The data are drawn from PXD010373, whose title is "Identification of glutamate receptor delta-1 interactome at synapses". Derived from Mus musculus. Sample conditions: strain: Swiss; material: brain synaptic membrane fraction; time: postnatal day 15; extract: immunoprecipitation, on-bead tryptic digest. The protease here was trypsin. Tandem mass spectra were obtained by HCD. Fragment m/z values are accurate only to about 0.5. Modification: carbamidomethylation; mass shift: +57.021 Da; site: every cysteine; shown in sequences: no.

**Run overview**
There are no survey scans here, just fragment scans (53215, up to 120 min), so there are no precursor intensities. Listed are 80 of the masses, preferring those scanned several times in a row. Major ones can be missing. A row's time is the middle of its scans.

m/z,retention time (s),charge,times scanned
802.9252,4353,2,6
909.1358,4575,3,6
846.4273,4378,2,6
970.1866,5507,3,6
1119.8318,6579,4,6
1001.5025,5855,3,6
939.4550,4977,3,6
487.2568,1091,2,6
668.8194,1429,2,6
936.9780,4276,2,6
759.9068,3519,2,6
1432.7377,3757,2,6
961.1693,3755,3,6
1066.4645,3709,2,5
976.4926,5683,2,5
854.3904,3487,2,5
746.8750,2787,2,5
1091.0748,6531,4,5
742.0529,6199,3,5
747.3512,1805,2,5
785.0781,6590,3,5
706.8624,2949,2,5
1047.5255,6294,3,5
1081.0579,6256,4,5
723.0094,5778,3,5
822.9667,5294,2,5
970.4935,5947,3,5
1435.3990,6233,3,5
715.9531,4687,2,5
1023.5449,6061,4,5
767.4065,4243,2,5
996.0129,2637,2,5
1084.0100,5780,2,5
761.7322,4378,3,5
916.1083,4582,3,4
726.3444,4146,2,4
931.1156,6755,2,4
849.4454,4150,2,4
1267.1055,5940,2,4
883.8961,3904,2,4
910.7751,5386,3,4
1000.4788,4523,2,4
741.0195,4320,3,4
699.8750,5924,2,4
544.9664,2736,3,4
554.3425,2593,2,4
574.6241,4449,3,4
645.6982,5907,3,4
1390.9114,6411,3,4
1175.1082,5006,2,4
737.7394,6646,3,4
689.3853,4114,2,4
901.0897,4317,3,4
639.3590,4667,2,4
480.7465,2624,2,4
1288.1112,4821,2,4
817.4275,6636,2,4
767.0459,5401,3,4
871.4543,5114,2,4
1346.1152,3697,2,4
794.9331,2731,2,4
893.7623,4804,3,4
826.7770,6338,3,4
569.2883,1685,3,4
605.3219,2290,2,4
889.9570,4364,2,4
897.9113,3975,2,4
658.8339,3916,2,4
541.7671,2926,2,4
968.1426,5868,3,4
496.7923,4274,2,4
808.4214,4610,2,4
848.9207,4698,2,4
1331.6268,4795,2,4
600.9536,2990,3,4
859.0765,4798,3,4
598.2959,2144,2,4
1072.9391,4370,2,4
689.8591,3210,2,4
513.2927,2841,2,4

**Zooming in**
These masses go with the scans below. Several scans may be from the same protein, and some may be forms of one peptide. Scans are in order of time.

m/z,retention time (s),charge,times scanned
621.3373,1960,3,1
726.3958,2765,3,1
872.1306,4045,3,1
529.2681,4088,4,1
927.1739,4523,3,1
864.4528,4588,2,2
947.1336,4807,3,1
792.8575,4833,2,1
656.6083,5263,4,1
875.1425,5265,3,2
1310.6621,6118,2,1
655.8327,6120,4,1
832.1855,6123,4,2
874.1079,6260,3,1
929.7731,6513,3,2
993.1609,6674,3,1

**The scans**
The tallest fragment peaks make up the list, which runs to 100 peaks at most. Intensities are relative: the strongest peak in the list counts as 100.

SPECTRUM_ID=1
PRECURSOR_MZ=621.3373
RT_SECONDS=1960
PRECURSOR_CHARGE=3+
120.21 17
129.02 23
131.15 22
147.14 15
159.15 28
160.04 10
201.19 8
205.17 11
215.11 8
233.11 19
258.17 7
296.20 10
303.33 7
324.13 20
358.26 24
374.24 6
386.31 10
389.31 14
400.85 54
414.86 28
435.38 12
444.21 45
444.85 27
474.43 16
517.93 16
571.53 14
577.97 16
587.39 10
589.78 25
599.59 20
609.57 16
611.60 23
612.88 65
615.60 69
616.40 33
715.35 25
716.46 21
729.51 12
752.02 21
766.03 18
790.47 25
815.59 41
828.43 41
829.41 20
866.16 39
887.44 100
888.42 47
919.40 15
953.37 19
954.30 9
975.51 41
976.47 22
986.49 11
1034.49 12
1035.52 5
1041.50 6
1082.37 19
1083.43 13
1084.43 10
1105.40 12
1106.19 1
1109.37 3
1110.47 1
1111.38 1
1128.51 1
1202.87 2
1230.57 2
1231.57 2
Assigned peaks:
y1+ +K	147.14
y3+ +NQ	389.31
y7+	790.47
y8+ +P	887.44
y8++	444.21
y9+ +F	1034.49
y9++	517.93
y13++	766.03
y14++ +V	815.59
y15++ +T	866.16
y15+++	577.97
b2+ +MT	233.11
b5+ +VVR	587.39
b6+ +Q	715.35
b6++	358.26
b7+ +I	828.43
b7++	414.86
b8+ +F	975.51
b11+ +PSA	1230.57
y2-NH3+	258.17
y8-H2O++	435.38
b2-H2O+	215.11
a2+	205.17
b7+ iso1	829.41
y8+ iso1	888.42
b8+ iso1	976.47
y9+ iso1	1035.52
Sequence: MTVVRQIFPSAKDNQK (0.99)
From: Glutamate receptor ionotropic, delta-1 (Grid1, Q61627)

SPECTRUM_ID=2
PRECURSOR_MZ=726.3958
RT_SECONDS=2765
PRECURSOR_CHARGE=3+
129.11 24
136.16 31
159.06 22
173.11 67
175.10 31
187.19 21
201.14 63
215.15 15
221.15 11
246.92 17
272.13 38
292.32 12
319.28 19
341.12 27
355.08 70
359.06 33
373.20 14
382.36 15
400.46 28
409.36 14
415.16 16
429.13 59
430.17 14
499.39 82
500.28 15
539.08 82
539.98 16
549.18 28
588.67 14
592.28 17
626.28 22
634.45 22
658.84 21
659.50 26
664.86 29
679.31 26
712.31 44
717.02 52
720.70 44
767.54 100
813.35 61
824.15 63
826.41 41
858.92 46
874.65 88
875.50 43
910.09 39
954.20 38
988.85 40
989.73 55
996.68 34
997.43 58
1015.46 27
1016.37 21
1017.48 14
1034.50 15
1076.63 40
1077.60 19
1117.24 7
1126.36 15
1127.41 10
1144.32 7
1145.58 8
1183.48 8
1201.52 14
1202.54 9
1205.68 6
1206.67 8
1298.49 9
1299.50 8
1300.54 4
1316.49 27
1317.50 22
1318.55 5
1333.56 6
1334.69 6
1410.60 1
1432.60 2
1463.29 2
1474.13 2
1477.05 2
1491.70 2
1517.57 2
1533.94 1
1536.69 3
Assigned peaks:
y1+ +R	175.10
y4+ +VKP	499.39
y9+	1076.63
y9++	539.08
y10+ +E	1205.68
y11+ +Q	1333.56
y13+ +TV	1533.94
y13++	767.54
y14++ +L	824.15
y15++ +T	874.65
y16++ +A	910.09
y18++ +AS	988.85
b2+ +AE	201.14
b4+ +AS	359.06
b14+	1432.60
b4-H2O+	341.12
b7-H2O+	626.28
b9-H2O+	826.41
a2+	173.11
y2+ or b3+	272.13
y6++ or b8++	373.20
y11-NH3++ or y11-H2O++	658.84
y12++ or b14++	717.02
p-H2O+++	720.70
y4+ iso1	500.28
y9+ iso1	1077.60
y11+ iso1	1334.69
Sequence: AEASATLTVQEPPHFVVKPR (0.99)
From: Roundabout homolog 1 (Robo1, O89026)

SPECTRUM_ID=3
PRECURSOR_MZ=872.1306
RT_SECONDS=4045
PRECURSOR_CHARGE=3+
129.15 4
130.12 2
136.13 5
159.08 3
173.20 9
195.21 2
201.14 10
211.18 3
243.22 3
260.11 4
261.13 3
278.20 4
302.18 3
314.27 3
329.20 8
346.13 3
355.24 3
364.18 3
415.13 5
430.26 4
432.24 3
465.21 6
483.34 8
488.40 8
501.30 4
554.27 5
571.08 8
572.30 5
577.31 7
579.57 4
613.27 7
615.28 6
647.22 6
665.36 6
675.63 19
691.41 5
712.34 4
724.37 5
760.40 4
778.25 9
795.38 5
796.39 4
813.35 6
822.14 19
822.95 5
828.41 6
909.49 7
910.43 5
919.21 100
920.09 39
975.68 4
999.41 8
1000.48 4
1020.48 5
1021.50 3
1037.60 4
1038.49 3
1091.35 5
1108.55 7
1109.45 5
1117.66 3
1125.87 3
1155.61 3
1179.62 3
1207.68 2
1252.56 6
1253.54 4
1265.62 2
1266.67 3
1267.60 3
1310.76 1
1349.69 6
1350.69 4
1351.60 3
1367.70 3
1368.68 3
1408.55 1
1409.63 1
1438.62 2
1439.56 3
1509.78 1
Assigned peaks:
y11+	1155.61
y12+ +P	1252.56
y13+ +P	1349.69
y13++	675.63
y16++ +PPV	822.14
y18++ +PP	919.21
y19++ +L	975.68
b2+ +EA	201.14
b3+ +Y	364.18
b6+ +ADD	665.36
b7+ +L	778.25
b12+	1265.62
b3-H2O+	346.13
b6-H2O+	647.22
a2+	173.20
imm Y	136.13
y12+ iso1	1253.54
y13+ iso1	1350.69
Sequence: EAYADDLPPPPVPPPAIKSPTVQSK (0.90)
From: Roundabout homolog 1 (Robo1, O89026)

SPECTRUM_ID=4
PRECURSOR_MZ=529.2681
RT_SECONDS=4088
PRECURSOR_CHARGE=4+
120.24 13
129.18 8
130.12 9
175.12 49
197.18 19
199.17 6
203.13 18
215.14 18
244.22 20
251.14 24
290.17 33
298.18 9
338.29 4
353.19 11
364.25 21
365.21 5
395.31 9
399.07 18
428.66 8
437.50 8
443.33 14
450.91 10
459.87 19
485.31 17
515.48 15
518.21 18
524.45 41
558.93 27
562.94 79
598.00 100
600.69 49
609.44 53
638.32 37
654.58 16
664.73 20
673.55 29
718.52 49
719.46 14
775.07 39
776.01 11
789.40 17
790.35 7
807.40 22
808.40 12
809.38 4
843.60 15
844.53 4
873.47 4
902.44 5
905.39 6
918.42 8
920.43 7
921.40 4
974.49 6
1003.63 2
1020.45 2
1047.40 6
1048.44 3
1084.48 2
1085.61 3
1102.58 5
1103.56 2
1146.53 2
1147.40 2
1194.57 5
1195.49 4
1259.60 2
Assigned peaks:
y1+ +R	175.12
y2+ +D	290.17
y6++	338.29
y7+ +N	789.40
y8+ +E	918.42
y8++	459.87
y9+ +E	1047.40
y9++	524.45
y10+ +F	1194.57
y10++	598.00
y10+++	399.07
y13++ +GAI	718.52
y14++ +I	775.07
y15++ +H	843.60
y15+++	562.94
y16+++ +I	600.69
y17+++ +I	638.32
b4++	215.14
b8+	807.40
b9+ +I	920.43
b17+++	609.44
y9-H2O++	515.48
b3-H2O+	298.18
b9-H2O+	902.44
b2+ or y3++	203.13
y7++ or b8-H2O++	395.31
y11++ or b12-H2O++	654.58
imm F	120.24
y7+ iso1	790.35
b8+ iso1	808.40
b9+ iso1	921.40
y9+ iso1	1048.44
y10+ iso1	1195.49
Sequence: DSIIHIGAIFEENAAKDDR (0.99)
From: Glutamate receptor ionotropic, delta-1 (Grid1, Q61627)

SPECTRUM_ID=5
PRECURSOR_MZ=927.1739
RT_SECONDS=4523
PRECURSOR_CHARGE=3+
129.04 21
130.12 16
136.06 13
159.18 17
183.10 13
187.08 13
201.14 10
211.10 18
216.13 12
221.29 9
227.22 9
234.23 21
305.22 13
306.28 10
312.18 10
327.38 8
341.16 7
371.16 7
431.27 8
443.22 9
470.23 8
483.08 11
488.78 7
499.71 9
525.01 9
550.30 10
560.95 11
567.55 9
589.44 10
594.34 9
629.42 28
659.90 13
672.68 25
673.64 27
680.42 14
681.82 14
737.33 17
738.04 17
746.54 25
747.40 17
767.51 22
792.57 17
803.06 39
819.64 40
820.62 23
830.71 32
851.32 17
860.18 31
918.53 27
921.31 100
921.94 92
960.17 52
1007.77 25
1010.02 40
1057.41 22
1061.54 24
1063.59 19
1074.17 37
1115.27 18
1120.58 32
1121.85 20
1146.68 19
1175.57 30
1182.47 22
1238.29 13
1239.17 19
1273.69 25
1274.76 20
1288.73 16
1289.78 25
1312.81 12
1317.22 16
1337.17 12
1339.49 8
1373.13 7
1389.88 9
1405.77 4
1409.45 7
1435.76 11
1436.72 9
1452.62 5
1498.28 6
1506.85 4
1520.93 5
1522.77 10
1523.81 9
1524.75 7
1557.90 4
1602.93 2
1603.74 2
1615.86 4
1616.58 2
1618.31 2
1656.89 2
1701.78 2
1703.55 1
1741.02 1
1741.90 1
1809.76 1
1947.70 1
Assigned peaks:
y2+ +SK	234.23
y3+ +A	305.22
y8++	431.27
y10+ +EA	1061.54
y11+ +N	1175.57
y12+ +I	1288.73
y13+ +F	1435.76
y14+ +S	1522.77
y15++ +H	830.71
b3+ +RAI	341.16
b5+ +LL	567.55
b6+ +L	680.42
b7+ +S	767.51
b11+	1120.58
b11++	560.95
b12++ +H	629.42
b14++ +SF	746.54
b15++ +I	803.06
b16++ +N	860.18
b18++ +EA	960.17
b19++ +V	1010.02
b20++ +E	1074.17
b23++ +TNL	1238.29
b24++ +A	1273.69
b25++ +S	1317.22
y2-H2O+	216.13
b2-NH3+	211.10
b5-NH3+	550.30
a1+ or y1-H2O+	129.04
p-H2O+++	921.31
y13+ iso1	1436.72
y14+ iso1	1523.81
Sequence: RAILLLSPQGAHSFINEAVETNLASK (0.99)
From: Glutamate receptor ionotropic, delta-1 (Grid1, Q61627)

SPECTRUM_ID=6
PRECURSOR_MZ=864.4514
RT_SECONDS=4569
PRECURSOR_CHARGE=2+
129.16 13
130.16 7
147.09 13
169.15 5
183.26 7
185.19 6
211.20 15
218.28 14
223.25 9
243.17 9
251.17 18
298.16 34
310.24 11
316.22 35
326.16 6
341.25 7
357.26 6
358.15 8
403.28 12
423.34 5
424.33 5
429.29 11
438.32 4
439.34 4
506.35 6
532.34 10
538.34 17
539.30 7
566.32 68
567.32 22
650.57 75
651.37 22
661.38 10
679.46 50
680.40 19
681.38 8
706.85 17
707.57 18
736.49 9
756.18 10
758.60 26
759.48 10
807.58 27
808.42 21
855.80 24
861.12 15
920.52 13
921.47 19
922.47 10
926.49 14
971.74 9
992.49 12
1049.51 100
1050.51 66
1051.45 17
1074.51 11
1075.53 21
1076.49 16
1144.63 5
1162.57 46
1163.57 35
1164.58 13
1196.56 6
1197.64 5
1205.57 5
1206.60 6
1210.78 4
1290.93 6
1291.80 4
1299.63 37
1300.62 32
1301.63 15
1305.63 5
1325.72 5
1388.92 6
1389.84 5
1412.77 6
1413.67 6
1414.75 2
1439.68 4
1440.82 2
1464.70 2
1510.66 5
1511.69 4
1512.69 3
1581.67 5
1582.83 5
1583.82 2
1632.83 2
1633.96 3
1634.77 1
Compared with scan 4, this peptide measures about 386.16 Da lighter. Recurring here: that scan's b9+. Moved by the same mass, divided by the ion's charge: that scan's y7+ to 403.28 (y4+ here), y8+ to 532.34 (y5+ here), y10+ to 808.42 (y7+ here), y15++ to 650.57 (y12++ here).
Assigned peaks:
y1+ +K	147.09
y2+ +A	218.28
y4+ +NA	403.28
y5+ +E	532.34
y7+ +FE	808.42
y8+ +I	921.47
y9+ +A	992.49
y10+ +G	1049.51
y11+ +I	1162.57
y12+ +H	1299.63
y12++	650.57
y13+ +I	1412.77
y13++	706.85
b3+ +DSI	316.22
b4+ +I	429.29
b5+ +H	566.32
b6+ +I	679.46
b7+ +G	736.49
b9+ +AI	920.52
b11+ +FE	1196.56
b12+ +E	1325.72
b13+ +N	1439.68
b14+ +A	1510.66
b14++	756.18
b15+ +A	1581.67
y1-H2O+	129.16
y11-H2O+	1144.63
b2-H2O+	185.19
b3-H2O+	298.16
a5+	538.34
y6+ or b6-H2O+	661.38
p-H2O++	855.80
b5+ iso1	567.32
b6+ iso1	680.40
y8+ iso1	922.47
y10+ iso1	1050.51
y11+ iso1	1163.57
b11+ iso1	1197.64
y12+ iso1	1300.62
y13+ iso1	1413.67
b13+ iso1	1440.82
b14+ iso1	1511.69
b15+ iso1	1582.83
Sequence: DSIIHIGAIFEENAAK (0.99)
From: Glutamate receptor ionotropic, delta-1 (Grid1, Q61627)

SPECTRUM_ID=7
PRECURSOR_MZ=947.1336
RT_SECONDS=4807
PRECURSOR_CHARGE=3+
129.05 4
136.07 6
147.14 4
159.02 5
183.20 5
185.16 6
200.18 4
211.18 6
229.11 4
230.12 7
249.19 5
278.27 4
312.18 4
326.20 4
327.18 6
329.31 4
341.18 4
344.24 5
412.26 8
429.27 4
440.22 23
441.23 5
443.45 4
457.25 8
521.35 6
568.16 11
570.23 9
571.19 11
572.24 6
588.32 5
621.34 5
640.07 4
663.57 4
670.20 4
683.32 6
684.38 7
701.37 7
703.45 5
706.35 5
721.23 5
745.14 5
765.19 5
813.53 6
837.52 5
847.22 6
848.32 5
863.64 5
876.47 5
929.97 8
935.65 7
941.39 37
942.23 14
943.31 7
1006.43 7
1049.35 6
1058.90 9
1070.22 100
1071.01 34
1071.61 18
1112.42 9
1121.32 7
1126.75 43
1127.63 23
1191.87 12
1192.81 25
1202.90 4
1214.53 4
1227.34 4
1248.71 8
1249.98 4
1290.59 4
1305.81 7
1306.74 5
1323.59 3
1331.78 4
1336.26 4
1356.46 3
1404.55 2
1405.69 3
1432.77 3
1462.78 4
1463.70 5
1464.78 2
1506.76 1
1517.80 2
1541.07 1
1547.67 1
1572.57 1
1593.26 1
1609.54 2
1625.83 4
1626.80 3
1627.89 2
Assigned peaks:
y1+ +K	147.14
y2+ +M	278.27
y4+ +NE	521.35
y7+ +NKI	876.47
y11+	1290.59
y12+ +D	1405.69
y12++	703.45
y13+ +G	1462.78
y14+ +Y	1625.83
y14++	813.53
y19++	1070.22
y20++ +L	1126.75
y22++ +LM	1248.71
y23++ +N	1305.81
y24++ +T	1356.46
b2+ +QT	230.12
b3+ +N	344.24
b4+ +L	457.25
b5+ +M	588.32
b6+ +L	701.37
b11+	1214.53
b3-H2O+	326.20
b3-NH3+	327.18
b4-NH3+	440.22
b5-H2O+	570.23
b5-NH3+	571.19
b6-H2O+	683.32
b6-NH3+	684.38
b17-H2O++	929.97
y21++ or y10+	1191.87
p-H2O+++	941.39
imm Y	136.07
b4-NH3+ iso1	441.23
b5-NH3+ iso1	572.24
y14+ iso1	1626.80
Sequence: QTNLMLPESTVYGDVDLSNKINEMK (0.99)
From: Roundabout homolog 1 (Robo1, O89026)

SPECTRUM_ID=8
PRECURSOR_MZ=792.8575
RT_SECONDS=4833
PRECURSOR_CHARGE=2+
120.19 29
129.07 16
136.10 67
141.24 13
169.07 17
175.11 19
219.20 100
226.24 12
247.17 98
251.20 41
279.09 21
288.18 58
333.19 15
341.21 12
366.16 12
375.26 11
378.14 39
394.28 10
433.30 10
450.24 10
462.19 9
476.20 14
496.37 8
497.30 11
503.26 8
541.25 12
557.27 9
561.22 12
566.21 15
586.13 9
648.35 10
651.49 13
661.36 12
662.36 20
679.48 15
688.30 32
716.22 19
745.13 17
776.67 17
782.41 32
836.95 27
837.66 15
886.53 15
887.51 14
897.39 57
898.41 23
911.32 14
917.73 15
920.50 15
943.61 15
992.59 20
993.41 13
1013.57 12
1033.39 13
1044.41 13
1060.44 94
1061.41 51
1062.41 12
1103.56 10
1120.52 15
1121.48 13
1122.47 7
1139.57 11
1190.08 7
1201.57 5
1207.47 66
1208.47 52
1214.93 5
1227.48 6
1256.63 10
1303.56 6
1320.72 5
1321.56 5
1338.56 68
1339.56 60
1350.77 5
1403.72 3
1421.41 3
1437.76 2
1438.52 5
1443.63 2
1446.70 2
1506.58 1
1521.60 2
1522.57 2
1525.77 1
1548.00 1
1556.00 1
Assigned peaks:
y1+ +R	175.11
y2+ +I	288.18
y4+ +YD	566.21
y6+ +SE	782.41
y7+ +D	897.39
y8+ +Y	1060.44
y9+ +F	1207.47
y10+ +M	1338.56
b2+ +FV	247.17
b3+ +M	378.14
b5+ +FY	688.30
y10-H2O+	1320.72
a2+	219.20
a4+	497.30
imm Y	136.10
y7+ iso1	898.41
y8+ iso1	1061.41
y9+ iso1	1208.47
y10+ iso1	1339.56
Sequence: FVMFYDSEYDIR (0.99)
From: Glutamate receptor ionotropic, delta-1 (Grid1, Q61627)

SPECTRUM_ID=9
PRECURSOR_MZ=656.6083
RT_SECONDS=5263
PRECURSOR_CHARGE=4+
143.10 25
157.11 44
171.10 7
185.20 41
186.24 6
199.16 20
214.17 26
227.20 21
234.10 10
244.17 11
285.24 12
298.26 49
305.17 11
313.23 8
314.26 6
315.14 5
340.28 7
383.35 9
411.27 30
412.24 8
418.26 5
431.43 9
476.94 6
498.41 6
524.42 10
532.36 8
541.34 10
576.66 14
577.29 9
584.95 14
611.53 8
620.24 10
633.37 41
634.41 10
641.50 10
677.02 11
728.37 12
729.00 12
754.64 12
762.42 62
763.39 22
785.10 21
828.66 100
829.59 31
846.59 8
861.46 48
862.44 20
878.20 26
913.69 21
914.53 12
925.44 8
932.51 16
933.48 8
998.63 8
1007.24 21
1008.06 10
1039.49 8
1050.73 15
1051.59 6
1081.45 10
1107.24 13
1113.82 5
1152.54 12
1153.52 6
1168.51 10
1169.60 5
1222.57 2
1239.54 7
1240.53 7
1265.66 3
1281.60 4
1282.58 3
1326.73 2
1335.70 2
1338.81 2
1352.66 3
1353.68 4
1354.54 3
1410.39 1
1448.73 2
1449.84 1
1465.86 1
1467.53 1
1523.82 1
Against scan 5, this peptide measures about 156.10 Da lighter. Recurring here: scan 5's y2+, y3+ and y8++. Shifted by that mass: that scan's b3+ to 185.20 (b2+ here), b5+ to 411.27 (b4+ here), b6+ to 524.42 (b5+ here), b7+ to 611.53 (b6+ here).
Assigned peaks:
y2+ +SK	234.10
y3+ +A	305.17
y4+ +L	418.26
y5+ +N	532.36
y6+ +T	633.37
y7+ +E	762.42
y8+ +V	861.46
y8++	431.43
y9+ +A	932.51
y19++	1007.24
y20++ +S	1050.73
y21++ +L	1107.24
b2+ +AI	185.20
b3+ +L	298.26
b4+ +L	411.27
b5+ +L	524.42
b6+ +S	611.53
b13+	1335.70
b16++ +INE	846.59
a2+	157.11
a4+	383.35
b4+ iso1	412.24
y6+ iso1	634.41
y7+ iso1	763.39
y8+ iso1	862.44
y9+ iso1	933.48
Sequence: AILLLSPQGAHSFINEAVETNLASK (0.99)
From: Glutamate receptor ionotropic, delta-1 (Grid1, Q61627)

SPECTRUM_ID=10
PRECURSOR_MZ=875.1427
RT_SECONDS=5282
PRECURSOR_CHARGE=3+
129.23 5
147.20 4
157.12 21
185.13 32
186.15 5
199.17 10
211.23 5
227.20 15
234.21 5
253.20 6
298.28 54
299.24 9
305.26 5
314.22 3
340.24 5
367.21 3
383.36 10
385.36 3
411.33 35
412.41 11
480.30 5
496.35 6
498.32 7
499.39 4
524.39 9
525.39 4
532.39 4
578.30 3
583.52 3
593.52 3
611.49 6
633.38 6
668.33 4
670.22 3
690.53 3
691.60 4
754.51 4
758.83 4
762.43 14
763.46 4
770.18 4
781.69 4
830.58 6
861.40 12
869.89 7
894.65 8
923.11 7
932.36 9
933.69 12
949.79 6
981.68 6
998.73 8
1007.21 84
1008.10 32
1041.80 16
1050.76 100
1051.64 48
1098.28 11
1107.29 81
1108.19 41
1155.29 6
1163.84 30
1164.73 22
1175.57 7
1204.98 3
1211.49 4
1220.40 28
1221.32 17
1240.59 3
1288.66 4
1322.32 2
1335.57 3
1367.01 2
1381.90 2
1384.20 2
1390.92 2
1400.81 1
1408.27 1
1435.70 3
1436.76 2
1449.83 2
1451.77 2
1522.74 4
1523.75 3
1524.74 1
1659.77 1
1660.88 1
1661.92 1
The same neutral mass as scan 9, at another charge and at about the same time. Recurring here: scan 9's y5+, y6+, y7+, y8+, y9+, y19++, y20++ and y21++.
Assigned peaks:
y1+ +K	147.20
y2+ +S	234.21
y3+ +A	305.26
y5+ +NL	532.39
y6+ +T	633.38
y7+ +E	762.43
y8+ +V	861.40
y9+ +A	932.36
y11+ +NE	1175.57
y12+ +I	1288.66
y13+ +F	1435.70
y14+ +S	1522.74
y15+ +H	1659.77
y15++	830.58
y17++ +GA	894.65
y19++ +PQ	1007.21
y20++ +S	1050.76
y21++ +L	1107.29
y22++ +L	1163.84
y23++ +L	1220.40
b2+ +AI	185.13
b3+ +L	298.28
b4+ +L	411.33
b5+ +L	524.39
b6+ +S	611.49
b13++	668.33
y20-H2O++	1041.80
y21-H2O++	1098.28
b7-H2O+	690.53
a2+	157.12
a4+	383.36
b4+ iso1	412.41
b5+ iso1	525.39
y7+ iso1	763.46
y13+ iso1	1436.76
y14+ iso1	1523.75
y15+ iso1	1660.88
Sequence: AILLLSPQGAHSFINEAVETNLASK (0.99)
From: Glutamate receptor ionotropic, delta-1 (Grid1, Q61627)

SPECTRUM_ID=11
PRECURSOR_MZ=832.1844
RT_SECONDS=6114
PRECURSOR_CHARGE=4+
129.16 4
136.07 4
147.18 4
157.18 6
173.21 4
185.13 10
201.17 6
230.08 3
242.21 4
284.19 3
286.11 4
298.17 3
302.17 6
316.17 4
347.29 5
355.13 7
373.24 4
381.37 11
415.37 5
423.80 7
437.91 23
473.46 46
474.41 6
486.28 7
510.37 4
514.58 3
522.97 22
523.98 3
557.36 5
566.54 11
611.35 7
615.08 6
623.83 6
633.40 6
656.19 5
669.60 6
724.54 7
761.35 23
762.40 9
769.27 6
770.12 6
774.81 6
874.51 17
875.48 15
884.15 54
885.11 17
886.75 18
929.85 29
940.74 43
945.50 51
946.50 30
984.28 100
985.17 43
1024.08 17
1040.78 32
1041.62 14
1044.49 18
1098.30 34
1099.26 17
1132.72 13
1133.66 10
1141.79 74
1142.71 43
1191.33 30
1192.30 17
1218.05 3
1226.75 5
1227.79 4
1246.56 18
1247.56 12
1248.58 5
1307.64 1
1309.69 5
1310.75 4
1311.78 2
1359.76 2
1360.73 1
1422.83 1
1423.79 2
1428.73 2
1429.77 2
Assigned peaks:
y1+ +K	147.18
y3+ +SI	347.29
y4+ +Y	510.37
y5+ +T	611.35
y6+ +I	724.54
y11+	1309.69
y12+ +I	1422.83
y15++ +NDD	884.15
y16++ +L	940.74
y17++ +S	984.28
y18++ +L	1040.78
y19++ +D	1098.30
y20++ +S	1141.79
y21++ +V	1191.33
y22++ +A	1226.75
b4+	486.28
b5+ +F	633.40
b6+ +Q	761.35
b6++	381.37
b7+ +L	874.51
b7++	437.91
b8+ +A	945.50
b8++	473.46
b9+ +V	1044.49
b9++	522.97
b10++ +S	566.54
b11+ +D	1246.56
b11++	623.83
b12+ +L	1359.76
y1-H2O+	129.16
y2-H2O+	242.21
y20-H2O++	1132.72
b3-H2O++	185.13
b13-H2O+	1428.73
imm Y	136.07
b6+ iso1	762.40
b8+ iso1	946.50
b11+ iso1	1247.56
y11+ iso1	1310.75
b12+ iso1	1360.73
b13-H2O+ iso1	1429.77
Sequence: DDRVFQLAVSDLSLNDDILQSEKITYSIK (0.99)
From: Glutamate receptor ionotropic, delta-1 (Grid1, Q61627)

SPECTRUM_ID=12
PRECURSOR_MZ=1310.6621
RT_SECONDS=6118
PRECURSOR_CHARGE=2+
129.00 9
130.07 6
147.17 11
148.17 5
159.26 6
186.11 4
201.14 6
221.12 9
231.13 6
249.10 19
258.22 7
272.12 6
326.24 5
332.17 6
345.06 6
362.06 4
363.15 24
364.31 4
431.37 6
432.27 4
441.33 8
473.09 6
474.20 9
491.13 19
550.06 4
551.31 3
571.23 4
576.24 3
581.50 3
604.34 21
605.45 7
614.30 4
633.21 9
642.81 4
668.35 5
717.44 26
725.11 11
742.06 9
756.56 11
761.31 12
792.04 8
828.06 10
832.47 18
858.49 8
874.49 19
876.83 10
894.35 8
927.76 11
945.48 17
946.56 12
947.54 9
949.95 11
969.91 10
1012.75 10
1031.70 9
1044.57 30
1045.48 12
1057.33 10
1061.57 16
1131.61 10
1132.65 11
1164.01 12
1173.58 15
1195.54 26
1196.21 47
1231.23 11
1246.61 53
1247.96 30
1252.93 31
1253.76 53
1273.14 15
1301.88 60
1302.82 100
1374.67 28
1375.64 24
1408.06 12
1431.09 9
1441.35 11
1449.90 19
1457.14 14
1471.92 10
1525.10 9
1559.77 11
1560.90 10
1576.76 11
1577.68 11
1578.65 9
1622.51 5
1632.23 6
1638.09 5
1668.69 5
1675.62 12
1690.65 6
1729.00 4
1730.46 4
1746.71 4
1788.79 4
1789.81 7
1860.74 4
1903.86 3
Relative to scan 11, the neutral mass is about 705.40 Da lighter. The peaks in common include that scan's b5+, b6+, b7+, b8+, b9+, b11+ and y1+. Shifted by that mass: scan 11's y11+ to 604.34 (y5+ here), y12+ to 717.44 (y6+ here).
Assigned peaks:
y1+ +K	147.17
y3+ +SE	363.15
y4+ +Q	491.13
y5+ +L	604.34
y6+ +I	717.44
y7+ +D	832.47
y9+ +ND	1061.57
y12+ +LSL	1374.67
y14+ +SD	1576.76
y21++	1195.54
y22++ +D	1252.93
b2+ +DD	231.13
b5+ +RVF	633.21
b6+ +Q	761.31
b7+ +L	874.49
b8+ +A	945.48
b9+ +V	1044.57
b10+ +S	1131.61
b11+ +D	1246.61
b14+ +LSL	1559.77
b16+ +ND	1788.79
b17+ +D	1903.86
y2-H2O+	258.22
y4-NH3+	474.20
y16-H2O+	1729.00
p-H2O++	1301.88
y3+ iso1	364.31
b8+ iso1	946.56
b9+ iso1	1045.48
y12+ iso1	1375.64
b14+ iso1	1560.90
y14+ iso1	1577.68
Sequence: DDRVFQLAVSDLSLNDDILQSEK (0.99)
From: Glutamate receptor ionotropic, delta-1 (Grid1, Q61627)

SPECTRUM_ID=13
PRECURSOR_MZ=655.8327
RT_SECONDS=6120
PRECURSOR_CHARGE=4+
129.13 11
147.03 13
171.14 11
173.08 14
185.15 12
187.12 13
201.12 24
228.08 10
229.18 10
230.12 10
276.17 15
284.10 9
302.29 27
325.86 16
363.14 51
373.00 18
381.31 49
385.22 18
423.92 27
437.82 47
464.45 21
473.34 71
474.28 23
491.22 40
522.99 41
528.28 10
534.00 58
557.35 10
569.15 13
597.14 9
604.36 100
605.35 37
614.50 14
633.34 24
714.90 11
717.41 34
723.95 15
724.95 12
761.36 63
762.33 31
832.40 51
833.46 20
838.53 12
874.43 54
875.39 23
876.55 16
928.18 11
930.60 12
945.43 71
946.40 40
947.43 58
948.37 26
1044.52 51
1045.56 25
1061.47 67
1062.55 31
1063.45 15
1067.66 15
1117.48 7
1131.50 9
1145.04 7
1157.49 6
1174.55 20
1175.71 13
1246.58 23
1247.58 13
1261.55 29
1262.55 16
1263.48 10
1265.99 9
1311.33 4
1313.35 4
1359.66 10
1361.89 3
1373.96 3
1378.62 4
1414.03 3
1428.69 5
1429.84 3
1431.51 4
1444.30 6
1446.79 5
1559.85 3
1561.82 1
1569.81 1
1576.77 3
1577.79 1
Same neutral mass as scan 12, in a different charge state and at about the same time. The peaks in common include scan 12's y1+, y3+, y4+, y5+, y6+, y7+, y9+ and y14+.
Assigned peaks:
y1+ +K	147.03
y2+ +E	276.17
y3+ +S	363.14
y4+ +Q	491.22
y5+ +L	604.36
y6+ +I	717.41
y7+ +D	832.40
y8+ +D	947.43
y9+ +N	1061.47
y10+ +L	1174.55
y11+ +S	1261.55
y14+ +SDL	1576.77
y15++ +V	838.53
y17++ +LA	930.60
y20++ +VFQ	1117.48
b5+	633.34
b6+ +Q	761.36
b6++	381.31
b7+ +L	874.43
b7++	437.82
b8+ +A	945.43
b8++	473.34
b9+ +V	1044.52
b9++	522.99
b10+ +S	1131.50
b11+ +D	1246.58
b12+ +L	1359.66
b13+ +S	1446.79
b13++	723.95
b14+ +L	1559.85
y1-H2O+	129.13
y10-NH3+	1157.49
b13-H2O+	1428.69
b13-H2O++	714.90
y5+ iso1	605.35
b6+ iso1	762.33
y7+ iso1	833.46
b7+ iso1	875.39
b8+ iso1	946.40
y8+ iso1	948.37
b9+ iso1	1045.56
y9+ iso1	1062.55
y10+ iso1	1175.71
b11+ iso1	1247.58
y11+ iso1	1262.55
b13-H2O+ iso1	1429.84
y14+ iso1	1577.79
Sequence: DDRVFQLAVSDLSLNDDILQSEK (0.99)
From: Glutamate receptor ionotropic, delta-1 (Grid1, Q61627)

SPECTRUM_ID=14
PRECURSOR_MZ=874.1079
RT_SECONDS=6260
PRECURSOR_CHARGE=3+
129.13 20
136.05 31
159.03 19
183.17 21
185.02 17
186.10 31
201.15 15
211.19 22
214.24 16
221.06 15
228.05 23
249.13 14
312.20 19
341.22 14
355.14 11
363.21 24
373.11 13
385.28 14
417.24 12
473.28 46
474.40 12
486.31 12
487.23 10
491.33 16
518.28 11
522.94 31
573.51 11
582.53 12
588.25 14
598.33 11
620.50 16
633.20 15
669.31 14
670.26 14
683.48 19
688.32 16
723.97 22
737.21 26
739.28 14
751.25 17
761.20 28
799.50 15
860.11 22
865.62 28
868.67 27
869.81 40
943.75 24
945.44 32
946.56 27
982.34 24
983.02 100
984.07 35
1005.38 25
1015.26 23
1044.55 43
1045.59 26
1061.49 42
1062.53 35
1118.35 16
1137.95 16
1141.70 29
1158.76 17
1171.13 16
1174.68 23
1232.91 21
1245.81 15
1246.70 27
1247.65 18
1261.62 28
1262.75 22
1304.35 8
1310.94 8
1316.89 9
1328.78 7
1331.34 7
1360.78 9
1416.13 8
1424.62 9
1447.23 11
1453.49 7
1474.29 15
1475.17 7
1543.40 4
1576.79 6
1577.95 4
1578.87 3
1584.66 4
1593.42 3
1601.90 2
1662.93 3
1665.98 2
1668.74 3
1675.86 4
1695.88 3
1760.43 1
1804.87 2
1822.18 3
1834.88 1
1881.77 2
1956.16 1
Same neutral mass as scan 13, in a different charge state, but 2 min later. Recurring here: that scan's b11+, b13++, y3+, y4+, y9+, y10+, y11+ and y14+.
Assigned peaks:
y3+ +SEK	363.21
y4+ +Q	491.33
y9+	1061.49
y10+ +L	1174.68
y11+ +S	1261.62
y12++ +L	688.32
y14+ +SD	1576.79
y15+ +V	1675.86
b4+	486.31
b5+ +F	633.20
b8+ +QLA	945.44
b8++	473.28
b9+ +V	1044.55
b9++	522.94
b11+ +SD	1246.70
b13++ +LS	723.97
y1-H2O+	129.13
b9+ iso1	1045.59
y9+ iso1	1062.53
b11+ iso1	1247.65
y11+ iso1	1262.75
y14+ iso1	1577.95
Sequence: DDRVFQLAVSDLSLNDDILQSEK (0.99)
From: Glutamate receptor ionotropic, delta-1 (Grid1, Q61627)

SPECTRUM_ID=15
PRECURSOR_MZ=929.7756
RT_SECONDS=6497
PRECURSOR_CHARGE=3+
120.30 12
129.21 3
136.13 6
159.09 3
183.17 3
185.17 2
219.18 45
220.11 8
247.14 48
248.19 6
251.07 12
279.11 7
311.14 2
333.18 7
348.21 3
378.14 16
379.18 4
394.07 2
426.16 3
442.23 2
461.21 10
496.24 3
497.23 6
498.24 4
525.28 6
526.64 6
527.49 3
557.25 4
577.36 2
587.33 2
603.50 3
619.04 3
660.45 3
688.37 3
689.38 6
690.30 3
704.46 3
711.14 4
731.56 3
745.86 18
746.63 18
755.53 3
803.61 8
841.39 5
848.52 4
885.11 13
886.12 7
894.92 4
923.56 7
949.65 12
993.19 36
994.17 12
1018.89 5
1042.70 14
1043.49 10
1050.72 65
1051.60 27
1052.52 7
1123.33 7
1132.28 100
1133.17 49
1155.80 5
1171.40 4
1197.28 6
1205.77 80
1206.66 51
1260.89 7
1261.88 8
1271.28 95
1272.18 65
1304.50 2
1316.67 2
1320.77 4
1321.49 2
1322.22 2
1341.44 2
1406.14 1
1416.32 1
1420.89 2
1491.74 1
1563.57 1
Compared with scan 8, the neutral mass is about 1202.60 Da heavier. Recurring here: that scan's b2+, b3+ and b5+.
Assigned peaks:
y3+ +ASR	333.18
y4+ +Q	461.21
y8+	923.56
y13++	745.86
y14++ +D	803.61
y15++ +Y	885.11
y16++ +E	949.65
y17++ +S	993.19
y18++ +D	1050.72
y19++ +Y	1132.28
y20++ +F	1205.77
y21++ +M	1271.28
y22++ +V	1320.77
b2+ +FV	247.14
b3+ +M	378.14
b4+ +F	525.28
b5+ +Y	688.37
a2+	219.18
a4+	497.23
imm Y	136.13
b3+ iso1	379.18
Sequence: FVMFYDSEYDIRGLQSFLDQASR (0.99)
From: Glutamate receptor ionotropic, delta-1 (Grid1, Q61627)

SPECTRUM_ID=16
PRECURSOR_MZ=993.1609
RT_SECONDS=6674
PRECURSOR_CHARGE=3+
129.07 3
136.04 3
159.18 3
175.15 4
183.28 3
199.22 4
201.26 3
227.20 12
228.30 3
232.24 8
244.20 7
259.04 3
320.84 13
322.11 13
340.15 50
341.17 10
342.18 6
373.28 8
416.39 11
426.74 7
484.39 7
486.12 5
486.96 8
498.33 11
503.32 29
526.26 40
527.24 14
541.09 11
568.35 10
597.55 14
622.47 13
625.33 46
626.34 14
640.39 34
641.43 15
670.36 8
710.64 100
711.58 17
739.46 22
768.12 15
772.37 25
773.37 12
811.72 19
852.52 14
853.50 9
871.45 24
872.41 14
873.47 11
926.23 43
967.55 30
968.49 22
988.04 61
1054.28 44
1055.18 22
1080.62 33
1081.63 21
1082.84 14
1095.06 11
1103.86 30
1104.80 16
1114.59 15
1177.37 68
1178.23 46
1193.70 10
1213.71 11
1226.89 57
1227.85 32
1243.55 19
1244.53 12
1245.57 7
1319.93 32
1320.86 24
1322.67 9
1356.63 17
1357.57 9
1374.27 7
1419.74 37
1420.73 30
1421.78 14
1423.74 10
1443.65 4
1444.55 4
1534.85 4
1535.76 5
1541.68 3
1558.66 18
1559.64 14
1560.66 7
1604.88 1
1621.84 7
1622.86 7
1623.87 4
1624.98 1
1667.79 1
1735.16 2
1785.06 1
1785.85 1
Assigned peaks:
y2+ +GR	232.24
y4+ +AL	416.39
y5+ +S	503.32
y6+ +H	640.39
y6++	320.84
y7+ +V	739.46
y8+ +L	852.52
y8++	426.74
y9+ +D	967.55
y10+ +L	1080.62
y10++	541.09
y11+ +I	1193.70
y11++	597.55
y12+ +E	1322.67
y13+ +P	1419.74
y13++	710.64
y14+ +D	1534.85
y14++	768.12
y15+ +S	1621.84
y15++	811.72
y19++	1054.28
y20++ +V	1103.86
y21++ +F	1177.37
y22++ +V	1226.89
y23++ +W	1319.93
y24+++ +H	926.23
b3+ +DSH	340.15
b4+ +W	526.26
b5+ +V	625.33
b6+ +F	772.37
b7+ +V	871.45
b9+ +NE	1114.59
b10+ +E	1243.55
b11+ +I	1356.63
b12+ +S	1443.65
b13+ +D	1558.66
b3-H2O+	322.11
b13-NH3+	1541.68
b10++ or y6-H2O+	622.47
y20-NH3++ or y20-H2O++	1095.06
imm W	159.18
b4+ iso1	527.24
b5+ iso1	626.34
y6+ iso1	641.43
b6+ iso1	773.37
y8+ iso1	853.50
b7+ iso1	872.41
y10+ iso1	1081.63
b10+ iso1	1244.53
b11+ iso1	1357.57
y13+ iso1	1420.73
b12+ iso1	1444.55
b13+ iso1	1559.64
y15+ iso1	1622.86
Sequence: DSHWVFVNEEISDPEILDLVHSALGR (0.99)
From: Glutamate receptor ionotropic, delta-1 (Grid1, Q61627)

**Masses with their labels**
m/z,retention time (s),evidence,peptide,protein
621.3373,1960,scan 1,MTVVRQIFPSAKDNQK,Grid1
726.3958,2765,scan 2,AEASATLTVQEPPHFVVKPR,Robo1
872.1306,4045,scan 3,EAYADDLPPPPVPPPAIKSPTVQSK,Robo1
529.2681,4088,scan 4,DSIIHIGAIFEENAAKDDR,Grid1
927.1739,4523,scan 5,RAILLLSPQGAHSFINEAVETNLASK,Grid1
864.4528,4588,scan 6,DSIIHIGAIFEENAAK,Grid1
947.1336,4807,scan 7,QTNLMLPESTVYGDVDLSNKINEMK,Robo1
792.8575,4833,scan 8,FVMFYDSEYDIR,Grid1
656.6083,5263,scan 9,AILLLSPQGAHSFINEAVETNLASK,Grid1
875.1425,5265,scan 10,AILLLSPQGAHSFINEAVETNLASK,Grid1
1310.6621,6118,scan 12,DDRVFQLAVSDLSLNDDILQSEK,Grid1
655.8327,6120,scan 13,DDRVFQLAVSDLSLNDDILQSEK,Grid1
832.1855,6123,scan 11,DDRVFQLAVSDLSLNDDILQSEKITYSIK,Grid1
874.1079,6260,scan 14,DDRVFQLAVSDLSLNDDILQSEK,Grid1
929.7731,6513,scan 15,FVMFYDSEYDIRGLQSFLDQASR,Grid1
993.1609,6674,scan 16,DSHWVFVNEEISDPEILDLVHSALGR,Grid1

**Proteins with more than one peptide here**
- Scans 1, 4, 5, 6, 8, 9, 10, 11, 12, 13, 14, 15 and 16: 10 peptides of Glutamate receptor ionotropic, delta-1 (Grid1, Q61627). These scans cover residues 21-65, 165-187 and 226-293 of its 1009 residues.
- Scans 2, 3 and 7: 3 peptides of Roundabout homolog 1 (Robo1, O89026). These scans cover residues 300-319, 988-1012 and 1435-1459 of its 1612 residues.